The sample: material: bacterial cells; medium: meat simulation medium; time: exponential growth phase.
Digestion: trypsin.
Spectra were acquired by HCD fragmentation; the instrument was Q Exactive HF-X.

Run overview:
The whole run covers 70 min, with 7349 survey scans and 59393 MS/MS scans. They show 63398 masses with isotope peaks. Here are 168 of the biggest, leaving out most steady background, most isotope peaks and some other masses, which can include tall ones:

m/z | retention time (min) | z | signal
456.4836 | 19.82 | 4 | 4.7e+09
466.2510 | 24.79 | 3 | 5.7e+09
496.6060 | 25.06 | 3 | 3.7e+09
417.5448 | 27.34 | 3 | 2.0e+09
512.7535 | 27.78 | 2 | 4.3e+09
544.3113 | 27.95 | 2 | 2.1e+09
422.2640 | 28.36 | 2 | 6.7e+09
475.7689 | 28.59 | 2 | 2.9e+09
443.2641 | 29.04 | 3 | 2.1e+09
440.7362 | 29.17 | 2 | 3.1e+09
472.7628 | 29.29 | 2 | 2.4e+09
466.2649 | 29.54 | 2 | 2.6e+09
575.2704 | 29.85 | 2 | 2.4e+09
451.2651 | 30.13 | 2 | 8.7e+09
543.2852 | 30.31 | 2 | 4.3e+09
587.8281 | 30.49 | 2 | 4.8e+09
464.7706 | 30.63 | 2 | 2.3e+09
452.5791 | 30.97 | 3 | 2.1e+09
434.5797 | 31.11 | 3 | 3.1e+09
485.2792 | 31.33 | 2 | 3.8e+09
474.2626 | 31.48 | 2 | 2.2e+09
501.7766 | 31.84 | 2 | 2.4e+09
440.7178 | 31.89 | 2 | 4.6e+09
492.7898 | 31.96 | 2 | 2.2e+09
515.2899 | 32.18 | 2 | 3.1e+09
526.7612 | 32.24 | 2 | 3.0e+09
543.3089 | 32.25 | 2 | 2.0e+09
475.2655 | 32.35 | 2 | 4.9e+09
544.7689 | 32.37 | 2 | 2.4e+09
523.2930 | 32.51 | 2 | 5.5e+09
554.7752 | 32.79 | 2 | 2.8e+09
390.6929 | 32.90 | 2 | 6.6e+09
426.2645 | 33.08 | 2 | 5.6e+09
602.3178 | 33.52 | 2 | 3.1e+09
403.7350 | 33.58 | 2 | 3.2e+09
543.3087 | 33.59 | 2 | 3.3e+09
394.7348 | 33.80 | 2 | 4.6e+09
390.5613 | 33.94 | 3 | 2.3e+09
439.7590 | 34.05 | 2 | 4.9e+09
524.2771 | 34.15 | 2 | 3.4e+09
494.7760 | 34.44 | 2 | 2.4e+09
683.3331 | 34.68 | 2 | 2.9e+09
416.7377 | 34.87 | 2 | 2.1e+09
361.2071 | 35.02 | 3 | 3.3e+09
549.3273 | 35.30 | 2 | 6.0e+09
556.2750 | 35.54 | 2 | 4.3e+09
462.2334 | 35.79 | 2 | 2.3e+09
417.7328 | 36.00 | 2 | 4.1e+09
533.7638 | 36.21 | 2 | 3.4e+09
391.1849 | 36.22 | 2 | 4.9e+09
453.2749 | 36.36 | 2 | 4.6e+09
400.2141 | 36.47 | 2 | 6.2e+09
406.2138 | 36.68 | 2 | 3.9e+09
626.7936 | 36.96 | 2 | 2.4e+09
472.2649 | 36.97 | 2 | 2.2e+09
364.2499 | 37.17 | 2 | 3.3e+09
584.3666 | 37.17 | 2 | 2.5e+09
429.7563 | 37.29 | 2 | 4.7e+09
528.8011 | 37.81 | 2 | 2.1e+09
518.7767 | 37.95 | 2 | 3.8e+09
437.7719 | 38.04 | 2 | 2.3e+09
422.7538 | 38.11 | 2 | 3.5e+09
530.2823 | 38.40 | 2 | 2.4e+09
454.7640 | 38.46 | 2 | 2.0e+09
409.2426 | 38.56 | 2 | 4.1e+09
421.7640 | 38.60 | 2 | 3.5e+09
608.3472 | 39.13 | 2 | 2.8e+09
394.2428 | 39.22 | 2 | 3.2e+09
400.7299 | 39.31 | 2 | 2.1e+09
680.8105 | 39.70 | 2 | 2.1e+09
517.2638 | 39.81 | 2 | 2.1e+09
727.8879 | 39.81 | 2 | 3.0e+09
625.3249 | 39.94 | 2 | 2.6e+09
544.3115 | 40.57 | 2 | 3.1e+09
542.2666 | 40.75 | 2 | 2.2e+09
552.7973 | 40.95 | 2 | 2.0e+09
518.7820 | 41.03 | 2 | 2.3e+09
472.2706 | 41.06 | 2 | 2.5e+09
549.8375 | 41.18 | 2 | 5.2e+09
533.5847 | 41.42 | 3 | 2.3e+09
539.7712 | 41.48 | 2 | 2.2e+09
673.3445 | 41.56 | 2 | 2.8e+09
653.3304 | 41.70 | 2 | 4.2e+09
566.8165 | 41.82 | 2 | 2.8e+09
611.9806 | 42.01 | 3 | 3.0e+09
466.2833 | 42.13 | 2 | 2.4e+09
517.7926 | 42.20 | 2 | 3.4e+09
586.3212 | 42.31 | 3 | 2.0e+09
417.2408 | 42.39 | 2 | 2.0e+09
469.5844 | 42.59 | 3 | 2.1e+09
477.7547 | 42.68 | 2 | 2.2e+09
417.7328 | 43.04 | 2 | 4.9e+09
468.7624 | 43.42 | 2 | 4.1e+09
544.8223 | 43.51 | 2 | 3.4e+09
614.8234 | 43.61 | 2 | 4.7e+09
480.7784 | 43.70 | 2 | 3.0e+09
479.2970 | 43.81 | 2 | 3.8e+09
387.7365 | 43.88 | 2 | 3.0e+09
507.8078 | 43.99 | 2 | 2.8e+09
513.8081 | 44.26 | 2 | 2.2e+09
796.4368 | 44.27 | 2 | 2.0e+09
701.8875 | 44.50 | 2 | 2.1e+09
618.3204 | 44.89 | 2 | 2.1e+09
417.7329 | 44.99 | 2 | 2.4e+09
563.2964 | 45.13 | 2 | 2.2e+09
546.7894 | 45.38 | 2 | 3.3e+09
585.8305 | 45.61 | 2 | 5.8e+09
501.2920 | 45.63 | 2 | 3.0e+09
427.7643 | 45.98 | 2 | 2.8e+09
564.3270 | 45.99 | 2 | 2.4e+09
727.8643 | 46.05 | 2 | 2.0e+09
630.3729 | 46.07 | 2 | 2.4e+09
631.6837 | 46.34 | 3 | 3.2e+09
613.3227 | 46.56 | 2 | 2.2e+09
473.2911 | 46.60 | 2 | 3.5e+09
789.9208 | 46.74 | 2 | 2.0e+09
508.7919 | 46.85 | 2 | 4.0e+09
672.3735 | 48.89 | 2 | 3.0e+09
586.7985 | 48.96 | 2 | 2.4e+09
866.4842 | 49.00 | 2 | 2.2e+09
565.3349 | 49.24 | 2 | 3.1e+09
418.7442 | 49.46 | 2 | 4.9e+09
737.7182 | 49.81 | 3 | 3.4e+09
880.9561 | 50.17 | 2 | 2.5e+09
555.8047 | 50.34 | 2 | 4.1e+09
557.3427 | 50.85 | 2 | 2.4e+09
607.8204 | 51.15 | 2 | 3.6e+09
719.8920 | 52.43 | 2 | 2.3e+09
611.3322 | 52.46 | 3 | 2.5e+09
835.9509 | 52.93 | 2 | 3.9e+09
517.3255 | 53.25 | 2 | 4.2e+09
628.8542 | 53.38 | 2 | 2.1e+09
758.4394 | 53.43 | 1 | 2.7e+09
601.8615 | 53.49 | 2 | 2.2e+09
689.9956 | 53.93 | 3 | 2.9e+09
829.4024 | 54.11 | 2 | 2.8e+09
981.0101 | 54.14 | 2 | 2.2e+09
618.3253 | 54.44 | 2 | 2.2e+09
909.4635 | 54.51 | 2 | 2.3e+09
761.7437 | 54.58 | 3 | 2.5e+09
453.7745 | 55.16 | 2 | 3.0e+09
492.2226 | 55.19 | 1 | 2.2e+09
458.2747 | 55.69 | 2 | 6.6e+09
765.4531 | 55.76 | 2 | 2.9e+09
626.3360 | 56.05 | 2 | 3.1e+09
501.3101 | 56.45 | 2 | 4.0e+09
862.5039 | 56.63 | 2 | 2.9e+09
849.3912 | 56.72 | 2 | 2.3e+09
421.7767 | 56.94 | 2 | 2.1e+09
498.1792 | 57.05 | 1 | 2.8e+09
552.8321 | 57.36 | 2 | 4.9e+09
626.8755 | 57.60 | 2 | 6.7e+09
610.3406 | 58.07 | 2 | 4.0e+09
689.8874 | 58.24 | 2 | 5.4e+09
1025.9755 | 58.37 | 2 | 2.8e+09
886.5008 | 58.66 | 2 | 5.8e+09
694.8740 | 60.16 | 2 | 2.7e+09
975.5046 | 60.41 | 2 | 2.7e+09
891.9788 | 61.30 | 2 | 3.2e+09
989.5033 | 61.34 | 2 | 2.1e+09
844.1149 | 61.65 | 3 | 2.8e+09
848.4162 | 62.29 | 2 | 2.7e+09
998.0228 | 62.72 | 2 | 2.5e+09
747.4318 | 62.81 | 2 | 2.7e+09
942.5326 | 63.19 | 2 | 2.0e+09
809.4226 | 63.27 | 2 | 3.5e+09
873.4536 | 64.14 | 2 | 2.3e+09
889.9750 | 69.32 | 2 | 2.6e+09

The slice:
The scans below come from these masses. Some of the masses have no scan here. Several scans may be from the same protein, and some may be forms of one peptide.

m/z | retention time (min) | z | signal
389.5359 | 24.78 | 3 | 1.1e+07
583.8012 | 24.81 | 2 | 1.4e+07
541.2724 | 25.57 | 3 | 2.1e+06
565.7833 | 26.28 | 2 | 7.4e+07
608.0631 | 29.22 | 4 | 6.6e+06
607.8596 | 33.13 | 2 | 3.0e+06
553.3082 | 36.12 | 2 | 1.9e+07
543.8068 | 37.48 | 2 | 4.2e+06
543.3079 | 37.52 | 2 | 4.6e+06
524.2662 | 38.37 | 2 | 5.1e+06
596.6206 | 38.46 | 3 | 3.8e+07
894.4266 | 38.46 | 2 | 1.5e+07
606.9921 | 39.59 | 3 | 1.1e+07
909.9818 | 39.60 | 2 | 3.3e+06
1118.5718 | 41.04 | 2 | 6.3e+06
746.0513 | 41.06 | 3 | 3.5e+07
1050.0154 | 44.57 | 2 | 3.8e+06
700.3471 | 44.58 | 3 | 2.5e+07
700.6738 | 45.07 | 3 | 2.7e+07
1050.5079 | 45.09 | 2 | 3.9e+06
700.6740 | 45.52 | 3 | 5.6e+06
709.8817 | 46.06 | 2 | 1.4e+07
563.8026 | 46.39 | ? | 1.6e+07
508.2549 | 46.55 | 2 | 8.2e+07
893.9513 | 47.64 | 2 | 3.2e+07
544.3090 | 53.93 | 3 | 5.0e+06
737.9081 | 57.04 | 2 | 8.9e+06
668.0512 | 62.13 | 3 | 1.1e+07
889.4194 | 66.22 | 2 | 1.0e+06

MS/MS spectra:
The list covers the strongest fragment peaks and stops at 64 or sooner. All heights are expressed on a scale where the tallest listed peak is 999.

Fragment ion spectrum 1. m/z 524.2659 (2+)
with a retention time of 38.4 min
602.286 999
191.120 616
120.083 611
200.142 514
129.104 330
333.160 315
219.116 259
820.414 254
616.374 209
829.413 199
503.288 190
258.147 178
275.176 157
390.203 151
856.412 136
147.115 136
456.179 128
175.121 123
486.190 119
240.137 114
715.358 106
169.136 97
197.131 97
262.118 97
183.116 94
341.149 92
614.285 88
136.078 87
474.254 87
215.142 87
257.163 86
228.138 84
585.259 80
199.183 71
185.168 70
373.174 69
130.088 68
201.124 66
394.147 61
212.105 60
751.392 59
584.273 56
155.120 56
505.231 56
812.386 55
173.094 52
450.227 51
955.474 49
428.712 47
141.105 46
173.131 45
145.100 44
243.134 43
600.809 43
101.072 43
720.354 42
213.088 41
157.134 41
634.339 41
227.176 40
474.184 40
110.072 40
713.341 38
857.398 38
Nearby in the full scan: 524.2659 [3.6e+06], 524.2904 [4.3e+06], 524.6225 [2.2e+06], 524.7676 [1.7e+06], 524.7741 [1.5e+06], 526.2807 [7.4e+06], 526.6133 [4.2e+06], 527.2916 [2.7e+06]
Plausible peptides:
* AFNIPNEDK [secure, 99%]
Identified fragments:
602.29: y5
191.12: a2
120.08: immonium F
200.14: NI-CO internal
129.10: y1-H2O
333.16: b3
219.12: b2
829.41: y7
147.12: y1
456.18: PNED internal
341.15: PNE internal
228.14: NI internal
585.26: y5-NH3
373.17: y3-H2O
130.09: y1-NH3
212.11: PN internal
584.27: y5-H2O
505.23: y4
812.39: y7-NH3
Likely interfering peptide: IEKPDTGDVLIDQK (3+, m/z 524.29): y2 275.18, y3 390.20, y4 503.29, y5 616.37, b8 856.41

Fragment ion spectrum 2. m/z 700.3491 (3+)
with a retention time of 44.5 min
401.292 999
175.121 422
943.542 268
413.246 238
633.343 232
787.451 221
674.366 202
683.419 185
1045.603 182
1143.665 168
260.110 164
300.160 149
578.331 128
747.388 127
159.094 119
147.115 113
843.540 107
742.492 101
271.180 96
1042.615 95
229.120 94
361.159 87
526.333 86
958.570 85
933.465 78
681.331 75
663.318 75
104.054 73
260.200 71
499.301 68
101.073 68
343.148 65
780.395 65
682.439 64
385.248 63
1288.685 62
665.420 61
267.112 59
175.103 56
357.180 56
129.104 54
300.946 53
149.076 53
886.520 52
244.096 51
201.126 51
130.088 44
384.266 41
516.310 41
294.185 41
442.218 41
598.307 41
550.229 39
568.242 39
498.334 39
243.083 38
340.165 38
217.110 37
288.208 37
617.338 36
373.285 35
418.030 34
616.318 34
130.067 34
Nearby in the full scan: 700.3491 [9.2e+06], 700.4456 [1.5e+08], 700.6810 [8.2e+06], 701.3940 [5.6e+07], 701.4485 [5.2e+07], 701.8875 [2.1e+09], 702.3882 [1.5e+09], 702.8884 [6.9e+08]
Plausible peptides:
* EHAETIVNGNTWNPNQFK [secure, 99%]
Identified fragments:
633.34: y5
747.39: y6
159.09: immonium W
147.12: y1
933.47: y7
681.33: b6
663.32: b6-H2O
101.07: immonium Q
780.40: b7
267.11: b2
129.10: y1-H2O
130.09: y1-NH3
294.19: y2
550.23: b5-H2O
568.24: b5
616.32: y5-NH3

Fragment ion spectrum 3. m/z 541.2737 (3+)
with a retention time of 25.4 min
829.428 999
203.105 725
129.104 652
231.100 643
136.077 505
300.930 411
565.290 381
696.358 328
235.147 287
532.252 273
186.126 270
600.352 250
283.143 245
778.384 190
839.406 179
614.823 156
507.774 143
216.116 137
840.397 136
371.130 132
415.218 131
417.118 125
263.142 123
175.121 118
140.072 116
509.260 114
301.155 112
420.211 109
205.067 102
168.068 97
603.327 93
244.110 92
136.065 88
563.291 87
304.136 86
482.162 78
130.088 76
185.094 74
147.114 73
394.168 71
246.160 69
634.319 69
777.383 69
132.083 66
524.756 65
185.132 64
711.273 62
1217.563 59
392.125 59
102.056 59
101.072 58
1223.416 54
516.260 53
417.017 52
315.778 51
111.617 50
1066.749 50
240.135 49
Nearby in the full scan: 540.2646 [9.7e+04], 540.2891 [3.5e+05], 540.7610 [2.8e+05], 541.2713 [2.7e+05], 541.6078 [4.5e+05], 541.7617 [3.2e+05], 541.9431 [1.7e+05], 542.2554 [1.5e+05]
Plausible peptides:
* TEYVDGKPETQQAR [secure, 99%]
Identified fragments:
829.43: y7
203.11: a2
231.10: b2
136.08: immonium Y
565.29: y10++
696.36: y12++
235.15: YV-CO internal
186.13: GK internal
614.82: y11++
507.77: y9++
415.22: y7++
263.14: YV internal
175.12: y1
301.16: DGK internal
603.33: y5
394.17: b3
246.16: y2
102.06: immonium E
101.07: immonium Q

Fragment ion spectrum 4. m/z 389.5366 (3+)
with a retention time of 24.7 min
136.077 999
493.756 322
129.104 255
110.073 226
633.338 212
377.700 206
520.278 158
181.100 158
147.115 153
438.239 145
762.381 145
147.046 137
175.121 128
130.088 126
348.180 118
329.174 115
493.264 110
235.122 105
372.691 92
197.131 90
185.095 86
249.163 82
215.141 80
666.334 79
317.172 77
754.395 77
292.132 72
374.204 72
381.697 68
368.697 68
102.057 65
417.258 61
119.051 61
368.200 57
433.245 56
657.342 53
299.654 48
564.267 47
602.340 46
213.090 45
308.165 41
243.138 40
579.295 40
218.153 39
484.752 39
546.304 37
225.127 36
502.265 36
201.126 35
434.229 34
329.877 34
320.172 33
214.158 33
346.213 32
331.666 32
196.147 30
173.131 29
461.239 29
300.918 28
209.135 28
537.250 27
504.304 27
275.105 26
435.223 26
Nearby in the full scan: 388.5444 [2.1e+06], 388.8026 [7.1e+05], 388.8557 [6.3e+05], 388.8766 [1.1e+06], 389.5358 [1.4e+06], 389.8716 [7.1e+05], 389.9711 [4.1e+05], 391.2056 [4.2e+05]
Plausible peptides:
* YQIESENKR [secure, 99%]
Identified fragments:
136.08: immonium Y
493.76: y8-NH3++
633.34: y5
438.24: y7++
762.38: y6
175.12: y1
493.26: y8-H2O++
372.69: y6-H2O++
215.14: IE-CO internal
317.17: y5++
292.13: b2
381.70: y6++
102.06: immonium E
417.26: y3
308.17: y5-H2O++
243.14: IE internal
546.30: y4
225.13: IE-H2O internal
502.27: y8++
209.14: y3++
275.11: b2-NH3

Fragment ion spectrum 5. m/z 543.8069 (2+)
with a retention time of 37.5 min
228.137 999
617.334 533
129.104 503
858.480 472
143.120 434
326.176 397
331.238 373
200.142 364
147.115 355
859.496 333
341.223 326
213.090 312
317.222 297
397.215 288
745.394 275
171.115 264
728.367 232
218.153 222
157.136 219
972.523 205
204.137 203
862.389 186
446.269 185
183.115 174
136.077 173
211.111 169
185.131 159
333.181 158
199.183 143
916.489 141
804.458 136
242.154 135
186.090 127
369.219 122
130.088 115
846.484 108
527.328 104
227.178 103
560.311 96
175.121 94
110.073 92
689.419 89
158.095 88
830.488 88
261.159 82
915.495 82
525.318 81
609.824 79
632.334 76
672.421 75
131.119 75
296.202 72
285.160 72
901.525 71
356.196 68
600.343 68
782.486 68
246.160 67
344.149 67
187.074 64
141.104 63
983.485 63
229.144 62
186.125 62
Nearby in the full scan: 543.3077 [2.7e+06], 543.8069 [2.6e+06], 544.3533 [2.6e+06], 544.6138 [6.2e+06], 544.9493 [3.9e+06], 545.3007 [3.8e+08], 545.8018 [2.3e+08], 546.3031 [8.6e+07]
Plausible peptides:
* INLQGNIGEK selected as M+1 [secure, 98%]
Identified fragments:
228.14: b2
617.33: y6
129.10: y1-H2O
858.48: y8
200.14: a2
147.12: y1
341.22: b3
745.39: y7
728.37: y7-NH3
972.52: y9
446.27: y4
211.11: b2-NH3
333.18: y3
130.09: y1-NH3
560.31: y5
285.16: GNI internal
356.20: NLQ internal

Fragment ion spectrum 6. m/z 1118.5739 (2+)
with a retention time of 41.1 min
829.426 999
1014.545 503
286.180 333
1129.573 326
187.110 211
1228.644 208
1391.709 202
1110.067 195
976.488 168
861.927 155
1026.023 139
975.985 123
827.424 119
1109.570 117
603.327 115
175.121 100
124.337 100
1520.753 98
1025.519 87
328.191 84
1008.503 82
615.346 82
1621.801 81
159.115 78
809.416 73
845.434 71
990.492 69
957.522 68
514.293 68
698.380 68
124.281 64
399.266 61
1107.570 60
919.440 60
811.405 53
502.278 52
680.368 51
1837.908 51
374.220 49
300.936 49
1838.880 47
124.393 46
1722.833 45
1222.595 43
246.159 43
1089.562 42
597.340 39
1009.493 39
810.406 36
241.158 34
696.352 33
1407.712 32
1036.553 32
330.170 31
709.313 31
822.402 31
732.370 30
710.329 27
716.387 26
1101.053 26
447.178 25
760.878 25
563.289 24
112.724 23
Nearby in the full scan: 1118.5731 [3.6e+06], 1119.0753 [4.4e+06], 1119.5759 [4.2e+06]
Relative to scan 3, this peptide measures about 614.33 Da heavier. The peaks in common include scan 3's y1, y2, y5, y7 and y12++. Shifted by that mass: that scan's b2 to 845.43 (b8 here), b3 to 1008.50 (b9 here).
Plausible peptides:
* SVVLDTTEYVDGKPETQQAR [secure, 99%]
Identified fragments:
829.43: y7
1014.55: y9
286.18: b3
1129.57: y10
187.11: b2
1228.64: y11
1391.71: y12
1110.07: prec-NH3++
976.49: y17++ isotope
861.93: y15++
1026.02: y18++ isotope
975.99: y17++
827.42: b8-H2O
1109.57: prec-H2O++
603.33: y5
175.12: y1
1520.75: y13
1025.52: y18++
328.19: VLD internal
1008.50: b9
615.35: b6
1621.80: y14
159.12: a2
845.43: b8
990.49: b9-H2O
957.52: y8
514.29: b5
698.38: b7-H2O
399.27: b4
1107.57: b10
919.44: y16++
811.41: y14++
502.28: y4
374.22: y3
1222.60: b11
246.16: y2
1089.56: b10-H2O
696.35: y12++
1407.71: b13
330.17: LDT internal
732.37: y6
716.39: b7
447.18: DTTE internal
760.88: y13++

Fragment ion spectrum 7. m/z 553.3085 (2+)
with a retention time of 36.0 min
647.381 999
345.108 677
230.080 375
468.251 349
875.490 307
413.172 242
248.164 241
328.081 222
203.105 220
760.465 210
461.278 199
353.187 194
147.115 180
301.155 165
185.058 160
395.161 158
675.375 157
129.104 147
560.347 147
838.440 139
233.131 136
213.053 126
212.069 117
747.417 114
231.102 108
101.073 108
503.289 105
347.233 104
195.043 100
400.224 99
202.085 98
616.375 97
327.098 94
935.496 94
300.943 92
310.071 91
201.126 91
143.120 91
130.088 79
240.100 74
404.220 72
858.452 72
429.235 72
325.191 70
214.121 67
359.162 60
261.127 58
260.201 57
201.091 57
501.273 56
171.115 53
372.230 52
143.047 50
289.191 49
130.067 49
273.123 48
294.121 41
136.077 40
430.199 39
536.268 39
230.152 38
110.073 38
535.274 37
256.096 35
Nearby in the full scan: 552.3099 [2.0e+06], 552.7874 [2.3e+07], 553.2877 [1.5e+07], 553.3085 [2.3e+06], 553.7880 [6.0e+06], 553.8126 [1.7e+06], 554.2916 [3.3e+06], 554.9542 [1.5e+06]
Plausible peptides:
* VAPYAQELSK [probable, 90%]
Identified fragments:
468.25: y8++
147.12: y1
675.38: y6
129.10: y1-H2O
838.44: y7
101.07: immonium Q
347.23: y3
935.50: y8
143.12: a2
130.09: y1-NH3
171.12: b2
136.08: immonium Y
Likely interfering peptide: DNDISVNVTK (2+, m/z 552.79): b2 230.08, y2 248.16, b3 345.11, y4 461.28, y5 560.35, y6 647.38, y7 760.47, y8 875.49

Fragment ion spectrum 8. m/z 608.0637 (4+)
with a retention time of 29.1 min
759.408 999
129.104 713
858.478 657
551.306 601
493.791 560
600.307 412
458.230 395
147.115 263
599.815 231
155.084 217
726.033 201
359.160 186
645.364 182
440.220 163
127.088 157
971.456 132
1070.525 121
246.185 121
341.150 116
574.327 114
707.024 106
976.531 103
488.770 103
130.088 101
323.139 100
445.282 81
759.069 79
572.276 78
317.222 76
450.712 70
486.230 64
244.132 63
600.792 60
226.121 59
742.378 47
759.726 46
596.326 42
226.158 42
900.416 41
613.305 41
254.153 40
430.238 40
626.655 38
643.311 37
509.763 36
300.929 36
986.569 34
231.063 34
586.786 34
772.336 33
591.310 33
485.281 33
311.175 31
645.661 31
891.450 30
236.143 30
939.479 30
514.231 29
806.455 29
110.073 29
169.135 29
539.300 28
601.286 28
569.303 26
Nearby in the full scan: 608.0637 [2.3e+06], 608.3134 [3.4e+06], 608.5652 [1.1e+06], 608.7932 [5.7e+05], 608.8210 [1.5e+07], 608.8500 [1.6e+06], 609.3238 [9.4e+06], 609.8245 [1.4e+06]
Plausible peptides: no peptide assigned

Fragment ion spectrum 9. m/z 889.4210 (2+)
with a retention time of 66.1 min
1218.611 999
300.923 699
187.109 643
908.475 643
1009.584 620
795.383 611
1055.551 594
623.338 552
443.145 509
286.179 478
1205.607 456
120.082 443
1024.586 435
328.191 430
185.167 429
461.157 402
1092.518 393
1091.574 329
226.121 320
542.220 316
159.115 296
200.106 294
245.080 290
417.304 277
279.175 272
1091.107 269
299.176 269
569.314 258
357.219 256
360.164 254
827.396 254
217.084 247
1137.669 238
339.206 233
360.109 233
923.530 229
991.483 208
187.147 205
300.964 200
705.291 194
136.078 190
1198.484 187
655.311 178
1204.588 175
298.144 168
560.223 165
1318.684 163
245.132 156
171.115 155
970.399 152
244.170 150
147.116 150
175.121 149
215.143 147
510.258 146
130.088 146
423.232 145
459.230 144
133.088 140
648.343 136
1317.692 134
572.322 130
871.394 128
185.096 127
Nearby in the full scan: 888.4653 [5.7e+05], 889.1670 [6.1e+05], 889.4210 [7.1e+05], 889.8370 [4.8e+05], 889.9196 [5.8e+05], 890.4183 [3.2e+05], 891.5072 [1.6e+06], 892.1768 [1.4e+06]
Plausible peptides:
* DEDTVYFLGDLGMFR [secure, 99%]
Identified fragments:
1218.61: y10
908.48: y8
795.38: y7
1055.55: y9
623.34: y5
443.15: b4-H2O
120.08: immonium F
461.16: b4
542.22: b5-H2O
245.08: b2
217.08: a2
360.11: b3
705.29: b6-H2O
136.08: immonium Y
560.22: b5
1318.68: y11 isotope
175.12: y1
510.26: y4
1317.69: y11
Likely interfering peptide: SVVAQYPQLNSDLLITGALLHDLGK (3+, m/z 889.17): y1 147.12, b2 187.11, b3 286.18, b4 357.22, y5 569.31, b6 648.34, y10 1024.59

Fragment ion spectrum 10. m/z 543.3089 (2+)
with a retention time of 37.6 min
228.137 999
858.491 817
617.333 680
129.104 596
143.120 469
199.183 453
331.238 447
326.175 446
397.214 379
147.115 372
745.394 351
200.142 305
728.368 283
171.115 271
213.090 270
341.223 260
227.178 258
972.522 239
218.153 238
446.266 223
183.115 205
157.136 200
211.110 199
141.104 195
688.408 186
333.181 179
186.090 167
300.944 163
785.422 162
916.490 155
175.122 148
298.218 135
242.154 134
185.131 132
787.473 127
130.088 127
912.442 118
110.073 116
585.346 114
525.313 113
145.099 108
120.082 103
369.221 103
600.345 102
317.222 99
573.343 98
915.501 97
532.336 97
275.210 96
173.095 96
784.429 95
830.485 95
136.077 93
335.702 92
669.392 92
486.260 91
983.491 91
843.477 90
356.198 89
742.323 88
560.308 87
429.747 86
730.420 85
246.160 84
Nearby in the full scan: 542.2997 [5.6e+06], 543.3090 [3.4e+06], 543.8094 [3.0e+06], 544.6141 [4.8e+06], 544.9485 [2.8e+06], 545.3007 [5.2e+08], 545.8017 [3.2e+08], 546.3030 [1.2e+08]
Plausible peptides:
* INLQGNIGEK [secure, 99%]
Identified fragments:
228.14: b2
617.33: y6
129.10: y1-H2O
147.12: y1
745.39: y7
200.14: a2
728.37: y7-NH3
341.22: b3
972.52: y9
446.27: y4
211.11: b2-NH3
333.18: y3
130.09: y1-NH3
356.20: NLQ internal
560.31: y5
429.75: y8++

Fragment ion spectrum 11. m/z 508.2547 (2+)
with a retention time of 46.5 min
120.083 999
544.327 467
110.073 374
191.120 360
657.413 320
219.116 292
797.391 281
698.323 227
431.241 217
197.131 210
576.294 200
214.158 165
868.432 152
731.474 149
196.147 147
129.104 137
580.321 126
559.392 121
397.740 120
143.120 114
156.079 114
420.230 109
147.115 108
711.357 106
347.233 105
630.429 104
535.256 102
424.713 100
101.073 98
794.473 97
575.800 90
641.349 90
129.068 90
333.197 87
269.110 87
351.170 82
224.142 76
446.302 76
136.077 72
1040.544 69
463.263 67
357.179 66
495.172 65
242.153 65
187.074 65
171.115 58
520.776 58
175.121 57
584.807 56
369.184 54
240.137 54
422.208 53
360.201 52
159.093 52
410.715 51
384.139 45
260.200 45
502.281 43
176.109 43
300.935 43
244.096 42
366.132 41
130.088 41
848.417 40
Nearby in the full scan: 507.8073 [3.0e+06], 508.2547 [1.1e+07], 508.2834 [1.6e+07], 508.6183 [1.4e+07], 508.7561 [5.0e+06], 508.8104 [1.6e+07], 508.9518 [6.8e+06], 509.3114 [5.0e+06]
Plausible peptides:
* FAVYDSWK [secure, 99%]
Identified fragments:
120.08: immonium F
191.12: a2
219.12: b2
797.39: y6
698.32: y5
868.43: y7
129.10: y1-H2O
420.23: y3
147.12: y1
535.26: y4
333.20: y2
136.08: immonium Y
159.09: immonium W
366.13: YDS internal
130.09: y1-NH3
Likely interfering peptide: EGVTAIVSIK (2+, m/z 508.81): b2 187.07, y2 260.20, y3 347.23, y4 446.30, y5 559.39, y6 630.43, y7 731.47

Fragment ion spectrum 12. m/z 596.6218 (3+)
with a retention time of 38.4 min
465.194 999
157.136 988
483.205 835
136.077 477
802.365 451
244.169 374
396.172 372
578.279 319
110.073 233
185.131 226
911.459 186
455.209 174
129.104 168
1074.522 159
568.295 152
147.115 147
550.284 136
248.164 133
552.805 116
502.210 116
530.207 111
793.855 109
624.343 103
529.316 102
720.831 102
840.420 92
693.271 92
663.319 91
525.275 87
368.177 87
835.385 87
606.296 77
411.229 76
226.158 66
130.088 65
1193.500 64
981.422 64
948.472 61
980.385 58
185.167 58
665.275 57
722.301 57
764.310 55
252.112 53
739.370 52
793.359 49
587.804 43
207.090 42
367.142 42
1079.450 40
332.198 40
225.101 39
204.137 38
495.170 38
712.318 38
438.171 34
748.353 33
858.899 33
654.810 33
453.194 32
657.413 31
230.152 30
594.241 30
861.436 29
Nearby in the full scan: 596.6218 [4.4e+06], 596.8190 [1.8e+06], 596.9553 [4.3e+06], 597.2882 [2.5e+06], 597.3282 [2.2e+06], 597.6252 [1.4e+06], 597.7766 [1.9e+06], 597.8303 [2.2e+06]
Plausible peptides:
* ALYDNHYATDVNYTK [secure, 99%]
Identified fragments:
157.14: a2
136.08: immonium Y
802.37: y13++
110.07: immonium H
185.13: b2
911.46: y8
129.10: y1-H2O
1074.52: y9
147.12: y1
248.16: y2
530.21: YDNH internal
793.86: y13-NH3++
624.34: y5
720.83: y12++
840.42: y7
663.32: y11++
525.28: y4
606.30: y10++
411.23: y3
130.09: y1-NH3
252.11: NH internal
739.37: y6
793.36: y13-H2O++
367.14: DNH internal
712.32: y12-NH3++
654.81: y11-NH3++
230.15: y2-H2O

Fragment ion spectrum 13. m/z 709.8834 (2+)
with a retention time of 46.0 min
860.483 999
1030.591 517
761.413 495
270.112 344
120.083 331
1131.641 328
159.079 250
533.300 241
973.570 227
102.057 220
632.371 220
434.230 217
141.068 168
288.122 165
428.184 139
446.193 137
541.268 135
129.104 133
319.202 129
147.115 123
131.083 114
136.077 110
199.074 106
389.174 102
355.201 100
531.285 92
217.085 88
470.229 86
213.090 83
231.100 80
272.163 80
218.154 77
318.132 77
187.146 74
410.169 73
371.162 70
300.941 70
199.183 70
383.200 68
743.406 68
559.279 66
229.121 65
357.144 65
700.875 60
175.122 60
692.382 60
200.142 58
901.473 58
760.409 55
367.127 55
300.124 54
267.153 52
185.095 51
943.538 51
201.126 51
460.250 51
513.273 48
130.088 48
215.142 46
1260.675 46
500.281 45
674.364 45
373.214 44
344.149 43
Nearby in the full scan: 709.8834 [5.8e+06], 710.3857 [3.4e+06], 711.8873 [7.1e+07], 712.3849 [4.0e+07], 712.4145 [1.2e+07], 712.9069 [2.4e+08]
Plausible peptides:
* ASETGIVEVVDTAK [secure, 99%]
Identified fragments:
860.48: y8
1030.59: y10
761.41: y7
270.11: b3-H2O
1131.64: y11
159.08: b2
533.30: y5
973.57: y9
102.06: immonium E
632.37: y6
434.23: y4
141.07: b2-H2O
288.12: b3
428.18: b5-H2O
446.19: b5
541.27: b6-H2O
129.10: y1-H2O
319.20: y3
147.12: y1
131.08: a2
199.07: SE-H2O internal
389.17: b4
531.29: a6
217.09: SE internal
213.09: ET-H2O internal
231.10: ET internal
272.16: TGI internal
218.15: y2
318.13: SET internal
371.16: b4-H2O
743.41: y7-H2O
559.28: b6
229.12: VE internal
700.88: prec-H2O++
200.14: y2-H2O
300.12: SET-H2O internal
201.13: y2-NH3
130.09: y1-NH3
1260.68: y12
674.36: y13++

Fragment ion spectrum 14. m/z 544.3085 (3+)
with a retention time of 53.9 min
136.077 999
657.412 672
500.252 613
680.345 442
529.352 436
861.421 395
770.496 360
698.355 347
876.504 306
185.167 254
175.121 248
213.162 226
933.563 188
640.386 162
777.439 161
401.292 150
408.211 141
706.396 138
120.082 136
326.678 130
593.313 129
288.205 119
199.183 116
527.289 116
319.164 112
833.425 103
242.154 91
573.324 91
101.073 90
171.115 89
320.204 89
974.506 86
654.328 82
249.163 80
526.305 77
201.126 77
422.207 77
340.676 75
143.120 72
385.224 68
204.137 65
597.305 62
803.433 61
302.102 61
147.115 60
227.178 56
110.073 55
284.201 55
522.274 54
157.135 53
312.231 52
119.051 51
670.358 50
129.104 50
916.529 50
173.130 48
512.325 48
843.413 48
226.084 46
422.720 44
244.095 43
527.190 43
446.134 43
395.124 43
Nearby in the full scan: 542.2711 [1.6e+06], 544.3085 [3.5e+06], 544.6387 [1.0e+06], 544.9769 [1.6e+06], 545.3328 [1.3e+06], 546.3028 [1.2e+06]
Plausible peptides:
* RLDDPTYLQQILR [secure, 99%]
Identified fragments:
136.08: immonium Y
657.41: y5
500.25: b4
680.35: b6-H2O
529.35: y4
861.42: b7
770.50: y6
698.36: b6
175.12: y1
933.56: y7
640.39: y5-NH3
401.29: y3
288.21: y2
199.18: IL-CO internal
833.43: a7
242.15: LQ internal
101.07: immonium Q
974.51: b8
422.21: b7-H2O++
340.68: b6-H2O++
385.22: b3
597.31: b5
227.18: IL internal
670.36: a6
916.53: y7-NH3
512.33: y4-NH3
843.41: b7-H2O

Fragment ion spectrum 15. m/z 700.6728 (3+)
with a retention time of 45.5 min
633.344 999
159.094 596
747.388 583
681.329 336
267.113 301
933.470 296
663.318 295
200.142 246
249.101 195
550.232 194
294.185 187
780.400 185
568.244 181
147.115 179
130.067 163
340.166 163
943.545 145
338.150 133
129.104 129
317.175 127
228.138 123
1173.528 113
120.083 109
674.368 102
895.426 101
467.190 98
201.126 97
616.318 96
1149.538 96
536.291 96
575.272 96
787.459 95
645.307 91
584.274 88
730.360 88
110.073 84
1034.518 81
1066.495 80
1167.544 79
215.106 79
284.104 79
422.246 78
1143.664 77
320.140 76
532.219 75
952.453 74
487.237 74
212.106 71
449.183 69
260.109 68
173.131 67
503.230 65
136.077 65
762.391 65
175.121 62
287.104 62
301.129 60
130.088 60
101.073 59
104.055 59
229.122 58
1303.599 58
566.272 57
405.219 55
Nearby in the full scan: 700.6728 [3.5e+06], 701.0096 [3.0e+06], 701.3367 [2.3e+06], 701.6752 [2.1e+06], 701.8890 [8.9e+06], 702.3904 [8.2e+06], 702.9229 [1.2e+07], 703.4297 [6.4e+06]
Relative to scan 2, this peptide measures about 0.97 Da heavier. Shared peaks include that scan's b5, b6, b7, y1, y2, y5, y6 and y7.
Plausible peptides:
* EHAETIVN[Deamidated]GNTWNPNQFK [secure, 98%]
Identified fragments:
633.34: y5
159.09: immonium W
747.39: y6
681.33: b6
267.11: b2
933.47: y7
663.32: b6-H2O
249.10: b2-H2O
550.23: b5-H2O
294.19: y2
780.40: b7
568.24: b5
147.12: y1
340.17: PNQ internal
338.15: b3
129.10: y1-H2O
317.18: y5++
120.08: immonium F
895.43: b8
467.19: b4
616.32: y5-NH3
1149.54: b11-H2O
536.29: y4
575.27: b11-H2O++
584.27: b11++
730.36: y6-NH3
110.07: immonium H
1034.52: y8
1066.50: b10
1167.54: b11
215.11: VN[Deamidated] internal
422.25: y3
320.14: b3-H2O
952.45: b9
487.24: PNQF internal
212.11: NP internal
449.18: b4-H2O
762.39: b7-H2O
287.10: N[Deamidated]GN internal
130.09: y1-NH3
101.07: immonium Q
1303.60: y11-NH3
566.27: y9-NH3++
405.22: y3-NH3

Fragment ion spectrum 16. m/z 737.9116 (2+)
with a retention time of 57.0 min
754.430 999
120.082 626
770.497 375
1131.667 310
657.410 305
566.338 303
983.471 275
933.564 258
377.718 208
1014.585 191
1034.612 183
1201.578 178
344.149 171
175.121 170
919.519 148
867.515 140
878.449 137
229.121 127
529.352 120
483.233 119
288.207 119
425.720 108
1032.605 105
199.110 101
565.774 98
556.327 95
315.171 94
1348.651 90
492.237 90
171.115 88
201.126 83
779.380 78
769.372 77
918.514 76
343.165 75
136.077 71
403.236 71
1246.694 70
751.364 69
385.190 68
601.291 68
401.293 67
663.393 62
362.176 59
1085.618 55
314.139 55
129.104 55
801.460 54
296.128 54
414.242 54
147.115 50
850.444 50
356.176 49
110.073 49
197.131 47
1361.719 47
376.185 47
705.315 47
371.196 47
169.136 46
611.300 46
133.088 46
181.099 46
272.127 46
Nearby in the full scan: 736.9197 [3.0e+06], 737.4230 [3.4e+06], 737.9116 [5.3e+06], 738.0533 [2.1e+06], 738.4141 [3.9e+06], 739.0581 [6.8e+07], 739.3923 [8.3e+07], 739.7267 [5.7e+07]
Compared with scan 14, this peptide measures about 156.10 Da lighter. Recurring here: scan 14's y1, y2, y3, y4, y5, y6 and y7. Shifted by that mass: scan 14's b3 to 229.12 (b2 here), b4 to 344.15 (b3 here), b7 to 705.32 (b6 here).
Plausible peptides:
* LDDPTYLQQILR [secure, 99%]
Identified fragments:
770.50: y6
1131.67: y9
657.41: y5
566.34: y9++
933.56: y7
1034.61: y8
344.15: b3
175.12: y1
229.12: b2
529.35: y4
288.21: y2
201.13: a2
136.08: immonium Y
1246.69: y10
401.29: y3
362.18: PTY internal
314.14: DPT internal
296.13: DPT-H2O internal
1361.72: y11
705.32: b6
Likely interfering peptide: LGEHNIDVLEGNEQFINAAK (3+, m/z 737.71): y1 147.12, b2 171.12, y4 403.24, y6 663.39, b7 779.38, b8 878.45

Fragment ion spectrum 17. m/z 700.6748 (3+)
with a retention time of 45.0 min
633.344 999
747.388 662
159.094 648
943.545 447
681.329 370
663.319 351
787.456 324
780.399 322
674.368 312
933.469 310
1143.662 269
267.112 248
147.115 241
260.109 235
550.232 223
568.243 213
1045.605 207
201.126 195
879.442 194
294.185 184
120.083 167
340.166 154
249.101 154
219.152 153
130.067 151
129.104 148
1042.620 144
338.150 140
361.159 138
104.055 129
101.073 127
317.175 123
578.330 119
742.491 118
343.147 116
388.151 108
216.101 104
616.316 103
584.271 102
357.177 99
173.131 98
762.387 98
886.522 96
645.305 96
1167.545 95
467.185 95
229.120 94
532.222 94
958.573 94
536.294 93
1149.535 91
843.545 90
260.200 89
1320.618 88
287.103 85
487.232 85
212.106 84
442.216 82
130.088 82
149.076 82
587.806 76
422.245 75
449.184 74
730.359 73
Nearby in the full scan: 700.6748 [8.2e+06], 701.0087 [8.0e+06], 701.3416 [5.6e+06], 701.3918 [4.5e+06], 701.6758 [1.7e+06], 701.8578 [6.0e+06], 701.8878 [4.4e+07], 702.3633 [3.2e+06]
Same precursor as scan 15. Recurring here: that scan's y1, y2, y3, y4, y5, y5++, y6 and y7.
Plausible peptides:
* EHAETIVN[Deamidated]GNTWNPNQFK [probable, 90%]
* EHAETIVNGN[Deamidated]TWNPNQFK [outside chance, 5%]
Identified fragments, taking the likeliest candidate:
633.34: y5
747.39: y6
159.09: immonium W
681.33: b6
663.32: b6-H2O
780.40: b7
933.47: y7
267.11: b2
147.12: y1
550.23: b5-H2O
568.24: b5
294.19: y2
120.08: immonium F
340.17: PNQ internal
249.10: b2-H2O
129.10: y1-H2O
338.15: b3
101.07: immonium Q
317.18: y5++
388.15: N[Deamidated]GNT internal
216.10: NT internal
616.32: y5-NH3
584.27: b11++
762.39: b7-H2O
1167.55: b11
536.29: y4
1149.54: b11-H2O
1320.62: y11
287.10: N[Deamidated]GN internal
212.11: NP internal
130.09: y1-NH3
422.25: y3
449.18: b4-H2O
730.36: y6-NH3

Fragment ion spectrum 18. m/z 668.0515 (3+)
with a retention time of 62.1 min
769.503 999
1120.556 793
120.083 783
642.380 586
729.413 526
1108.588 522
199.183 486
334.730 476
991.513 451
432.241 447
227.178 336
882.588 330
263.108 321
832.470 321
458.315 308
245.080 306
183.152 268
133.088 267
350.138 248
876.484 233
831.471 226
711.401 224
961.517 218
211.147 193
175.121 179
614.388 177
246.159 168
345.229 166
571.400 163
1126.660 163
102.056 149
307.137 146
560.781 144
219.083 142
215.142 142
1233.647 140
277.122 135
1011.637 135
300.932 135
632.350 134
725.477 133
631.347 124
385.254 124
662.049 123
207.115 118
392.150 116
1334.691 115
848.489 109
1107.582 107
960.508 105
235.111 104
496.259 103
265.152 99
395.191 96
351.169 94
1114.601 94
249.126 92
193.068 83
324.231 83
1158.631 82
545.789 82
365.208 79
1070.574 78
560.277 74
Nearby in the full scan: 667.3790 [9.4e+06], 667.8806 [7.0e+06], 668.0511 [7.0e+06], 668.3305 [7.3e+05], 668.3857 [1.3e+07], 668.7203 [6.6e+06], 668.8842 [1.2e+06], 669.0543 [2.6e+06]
Plausible peptides:
* RFGAPISFDELTPLLVAR [secure, 99%]
Identified fragments:
769.50: y7
1120.56: b10
120.08: immonium F
642.38: b6
729.41: b7
199.18: LL-CO internal
334.73: y6++
991.51: b9
432.24: b4
227.18: LL internal
882.59: y8
263.11: FD internal
458.32: y4
245.08: DE internal
183.15: PI-CO internal
350.14: SFD internal
876.48: b8
711.40: b7-H2O
211.15: PI internal
175.12: y1
614.39: a6
246.16: y2
345.23: y3
571.40: y5
1126.66: y10
102.06: immonium E
560.78: b10++
215.14: LT internal
1233.65: b11
1011.64: y9
385.25: y7++
662.05: prec-H2O+++
207.12: SF-CO internal
392.15: FDE internal
1334.69: b12
848.49: a8
235.11: SF internal
496.26: b9++
265.15: b5++
324.23: PLL internal
365.21: b7++
560.28: PISFD internal

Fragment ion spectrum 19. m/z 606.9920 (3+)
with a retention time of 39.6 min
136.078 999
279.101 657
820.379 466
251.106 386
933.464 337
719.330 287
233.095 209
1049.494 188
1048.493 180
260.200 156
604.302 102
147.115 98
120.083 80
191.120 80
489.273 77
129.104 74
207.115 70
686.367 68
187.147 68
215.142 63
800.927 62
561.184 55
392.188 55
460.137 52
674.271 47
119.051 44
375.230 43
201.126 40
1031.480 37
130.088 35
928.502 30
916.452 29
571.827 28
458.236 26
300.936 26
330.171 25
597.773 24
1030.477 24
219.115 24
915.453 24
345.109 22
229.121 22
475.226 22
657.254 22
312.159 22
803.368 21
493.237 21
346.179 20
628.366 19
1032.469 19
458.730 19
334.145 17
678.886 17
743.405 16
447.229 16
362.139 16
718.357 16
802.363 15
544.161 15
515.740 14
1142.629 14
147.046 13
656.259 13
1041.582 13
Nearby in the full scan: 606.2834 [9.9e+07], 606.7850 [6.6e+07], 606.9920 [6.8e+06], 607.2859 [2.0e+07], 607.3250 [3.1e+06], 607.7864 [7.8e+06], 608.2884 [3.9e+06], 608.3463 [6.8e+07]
Plausible peptides:
* AFDETITINKPTANQR [probable, 90%]
Identified fragments:
120.08: immonium F
191.12: a2
686.37: y6
800.93: y14++
928.50: y8
571.83: y10++
219.12: b2
628.37: y11++
334.15: b3
678.89: y12++
743.41: y13++
1142.63: y10
1041.58: y9
Likely interfering peptide: YDLTDDNDLK (2+, m/z 606.28): y1 147.12, y2 260.20, b2 279.10, y3 375.23, b3 392.19, y4 489.27, b4 493.24, y5 604.30, y6 719.33, y7 820.38, y8 933.46, y9 1048.49

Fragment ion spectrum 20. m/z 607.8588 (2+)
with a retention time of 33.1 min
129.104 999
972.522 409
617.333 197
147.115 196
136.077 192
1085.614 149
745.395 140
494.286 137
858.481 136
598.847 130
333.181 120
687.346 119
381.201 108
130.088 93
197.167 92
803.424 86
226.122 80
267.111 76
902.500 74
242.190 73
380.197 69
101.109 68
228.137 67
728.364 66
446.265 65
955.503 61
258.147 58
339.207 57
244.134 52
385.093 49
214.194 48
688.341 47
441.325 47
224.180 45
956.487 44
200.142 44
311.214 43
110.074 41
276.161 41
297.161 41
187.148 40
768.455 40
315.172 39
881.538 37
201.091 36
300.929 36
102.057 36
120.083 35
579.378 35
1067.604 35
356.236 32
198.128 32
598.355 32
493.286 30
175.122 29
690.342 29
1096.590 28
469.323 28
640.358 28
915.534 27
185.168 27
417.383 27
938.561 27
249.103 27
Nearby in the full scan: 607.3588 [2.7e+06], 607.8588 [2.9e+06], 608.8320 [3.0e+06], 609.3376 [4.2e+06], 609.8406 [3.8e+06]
Plausible peptides:
* KINLQGNIGEK selected as M+1 [secure, 99%]
Identified fragments:
129.10: y1-H2O
972.52: y9
617.33: y6
147.12: y1
1085.61: y10
745.40: y7
858.48: y8
598.85: prec-NH3++
333.18: y3
130.09: y1-NH3
242.19: b2
101.11: a1
228.14: IN internal
728.36: y7-NH3
446.27: y4
955.50: y9-NH3
258.15: y2-H2O
339.21: b3-NH3
214.19: a2
441.33: a4
224.18: b2-H2O
200.14: IN-CO internal
276.16: y2
768.46: b7
315.17: y3-H2O
881.54: b8
102.06: immonium E
579.38: b5-H2O
1067.60: b10
356.24: b3
598.36: prec-H2O++
469.32: b4
938.56: b9

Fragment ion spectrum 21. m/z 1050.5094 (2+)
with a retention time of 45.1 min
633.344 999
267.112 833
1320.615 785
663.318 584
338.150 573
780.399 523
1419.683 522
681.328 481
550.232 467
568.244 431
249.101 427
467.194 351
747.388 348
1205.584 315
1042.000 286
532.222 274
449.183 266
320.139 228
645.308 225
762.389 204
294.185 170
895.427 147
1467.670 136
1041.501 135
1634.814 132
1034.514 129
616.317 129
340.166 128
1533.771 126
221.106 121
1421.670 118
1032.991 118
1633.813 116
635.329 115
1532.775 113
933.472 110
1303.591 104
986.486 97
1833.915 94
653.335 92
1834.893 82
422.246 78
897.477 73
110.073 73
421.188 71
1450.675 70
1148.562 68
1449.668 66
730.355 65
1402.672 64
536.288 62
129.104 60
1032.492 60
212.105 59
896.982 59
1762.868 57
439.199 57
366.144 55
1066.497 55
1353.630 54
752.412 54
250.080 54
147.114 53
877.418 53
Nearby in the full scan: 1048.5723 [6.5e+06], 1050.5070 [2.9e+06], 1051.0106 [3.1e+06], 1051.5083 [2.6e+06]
The same neutral mass as scan 17, in a different charge state and at about the same time. Recurring here: that scan's y1, y2, y3, y4, y5, y6, y7 and y11.
Plausible peptides:
* EHAETIVN[Deamidated]GNTWNPNQFK [secure, 99%]
Identified fragments:
633.34: y5
267.11: b2
1320.62: y11
663.32: b6-H2O
338.15: b3
780.40: b7
1419.68: y12
681.33: b6
550.23: b5-H2O
568.24: b5
249.10: b2-H2O
467.19: b4
747.39: y6
1205.58: y10
1042.00: prec-NH3++
449.18: b4-H2O
320.14: b3-H2O
762.39: b7-H2O
294.19: y2
895.43: b8
1467.67: b13
1041.50: prec-H2O++
1634.81: y14 isotope
1034.51: y8
616.32: y5-NH3
340.17: PNQ internal
1533.77: y13 isotope
1633.81: y14
1532.78: y13
933.47: y7
1303.59: y11-NH3
1833.92: y16
653.34: a6
422.25: y3
110.07: immonium H
1450.68: b13-H2O isotope
1148.56: y9
1449.67: b13-H2O
730.36: y6-NH3
536.29: y4
129.10: y1-H2O
212.11: NP internal
1762.87: y15
439.20: a4
1066.50: b10
1353.63: b12
147.11: y1
877.42: b8-H2O

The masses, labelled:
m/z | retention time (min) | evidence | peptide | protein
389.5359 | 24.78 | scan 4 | YQIESENKR | Predicted phosphoesterase or phosphohydrolase (A0ABP2B4C1)
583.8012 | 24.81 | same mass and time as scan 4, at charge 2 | YQIESENKR | Predicted phosphoesterase or phosphohydrolase (A0ABP2B4C1)
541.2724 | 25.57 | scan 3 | TEYVDGKPETQQAR | Endolytic transglycosylase MltG (A0A9Q3SYC5)
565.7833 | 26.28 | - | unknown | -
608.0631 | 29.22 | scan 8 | unknown | -
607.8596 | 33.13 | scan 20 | KINLQGNIGEK selected as M+1 | Predicted phosphoesterase or phosphohydrolase (A0ABP2B4C1)
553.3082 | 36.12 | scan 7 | VAPYAQELSK | Endolytic transglycosylase MltG (A0A9Q3SYC5)
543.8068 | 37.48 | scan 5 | INLQGNIGEK selected as M+1 | Predicted phosphoesterase or phosphohydrolase (A0ABP2B4C1)
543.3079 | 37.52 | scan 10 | INLQGNIGEK | Predicted phosphoesterase or phosphohydrolase (A0ABP2B4C1)
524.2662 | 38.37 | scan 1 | AFNIPNEDK | a variant or close relative of Predicted phosphoesterase or phosphohydrolase (A0ABP2B4C1)
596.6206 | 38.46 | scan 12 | ALYDNHYATDVNYTK | Endolytic transglycosylase MltG (A0A9Q3SYC5)
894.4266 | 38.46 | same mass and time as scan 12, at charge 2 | ALYDNHYATDVNYTK | Endolytic transglycosylase MltG (A0A9Q3SYC5)
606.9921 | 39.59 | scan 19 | AFDETITINKPTANQR | Predicted phosphoesterase or phosphohydrolase (A0ABP2B4C1)
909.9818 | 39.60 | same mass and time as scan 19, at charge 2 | AFDETITINKPTANQR | Predicted phosphoesterase or phosphohydrolase (A0ABP2B4C1)
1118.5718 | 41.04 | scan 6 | SVVLDTTEYVDGKPETQQAR | Endolytic transglycosylase MltG (A0A9Q3SYC5)
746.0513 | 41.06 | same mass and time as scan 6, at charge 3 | SVVLDTTEYVDGKPETQQAR | Endolytic transglycosylase MltG (A0A9Q3SYC5)
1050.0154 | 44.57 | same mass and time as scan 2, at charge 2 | EHAETIVNGNTWNPNQFK | Endolytic transglycosylase MltG (A0A9Q3SYC5)
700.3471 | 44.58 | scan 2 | EHAETIVNGNTWNPNQFK | Endolytic transglycosylase MltG (A0A9Q3SYC5)
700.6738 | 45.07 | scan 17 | EHAETIVN[Deamidated]GNTWNPNQFK (site uncertain) | Endolytic transglycosylase MltG (A0A9Q3SYC5)
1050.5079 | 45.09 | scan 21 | EHAETIVN[Deamidated]GNTWNPNQFK | Endolytic transglycosylase MltG (A0A9Q3SYC5)
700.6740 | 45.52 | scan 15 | EHAETIVN[Deamidated]GNTWNPNQFK | Endolytic transglycosylase MltG (A0A9Q3SYC5)
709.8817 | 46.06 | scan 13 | ASETGIVEVVDTAK | Predicted phosphoesterase or phosphohydrolase (A0ABP2B4C1)
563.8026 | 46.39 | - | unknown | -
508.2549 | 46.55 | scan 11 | FAVYDSWK | Endolytic transglycosylase MltG (A0A9Q3SYC5)
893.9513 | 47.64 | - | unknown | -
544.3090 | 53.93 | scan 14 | RLDDPTYLQQILR | Septum formation initiator family protein (A0A9Q3XSK3)
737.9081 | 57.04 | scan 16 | LDDPTYLQQILR | Septum formation initiator family protein (A0A9Q3XSK3)
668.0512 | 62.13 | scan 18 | RFGAPISFDELTPLLVAR | Predicted phosphoesterase or phosphohydrolase (A0ABP2B4C1)
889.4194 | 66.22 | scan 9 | DEDTVYFLGDLGMFR | Predicted phosphoesterase or phosphohydrolase (A0ABP2B4C1)

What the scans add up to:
- Scans 1, 4, 5, 9, 10, 13, 18, 19 and 20: 8 peptides of Predicted phosphoesterase or phosphohydrolase (C122C_0439, A0ABP2B4C1) or of its close relatives.
- Scans 2, 3, 6, 7, 11, 12, 15, 17 and 21: 6 peptides of Endolytic transglycosylase MltG (C122C_0841, A0A9Q3SYC5). These scans cover residues 284-293, 337-364, 369-386 and 400-414 of its 430 residues.
- Scans 14 and 16: 2 peptides of Septum formation initiator family protein (KIJ12_00915, A0A9Q3XSK3). These scans cover residues 99-111 of its 131 residues.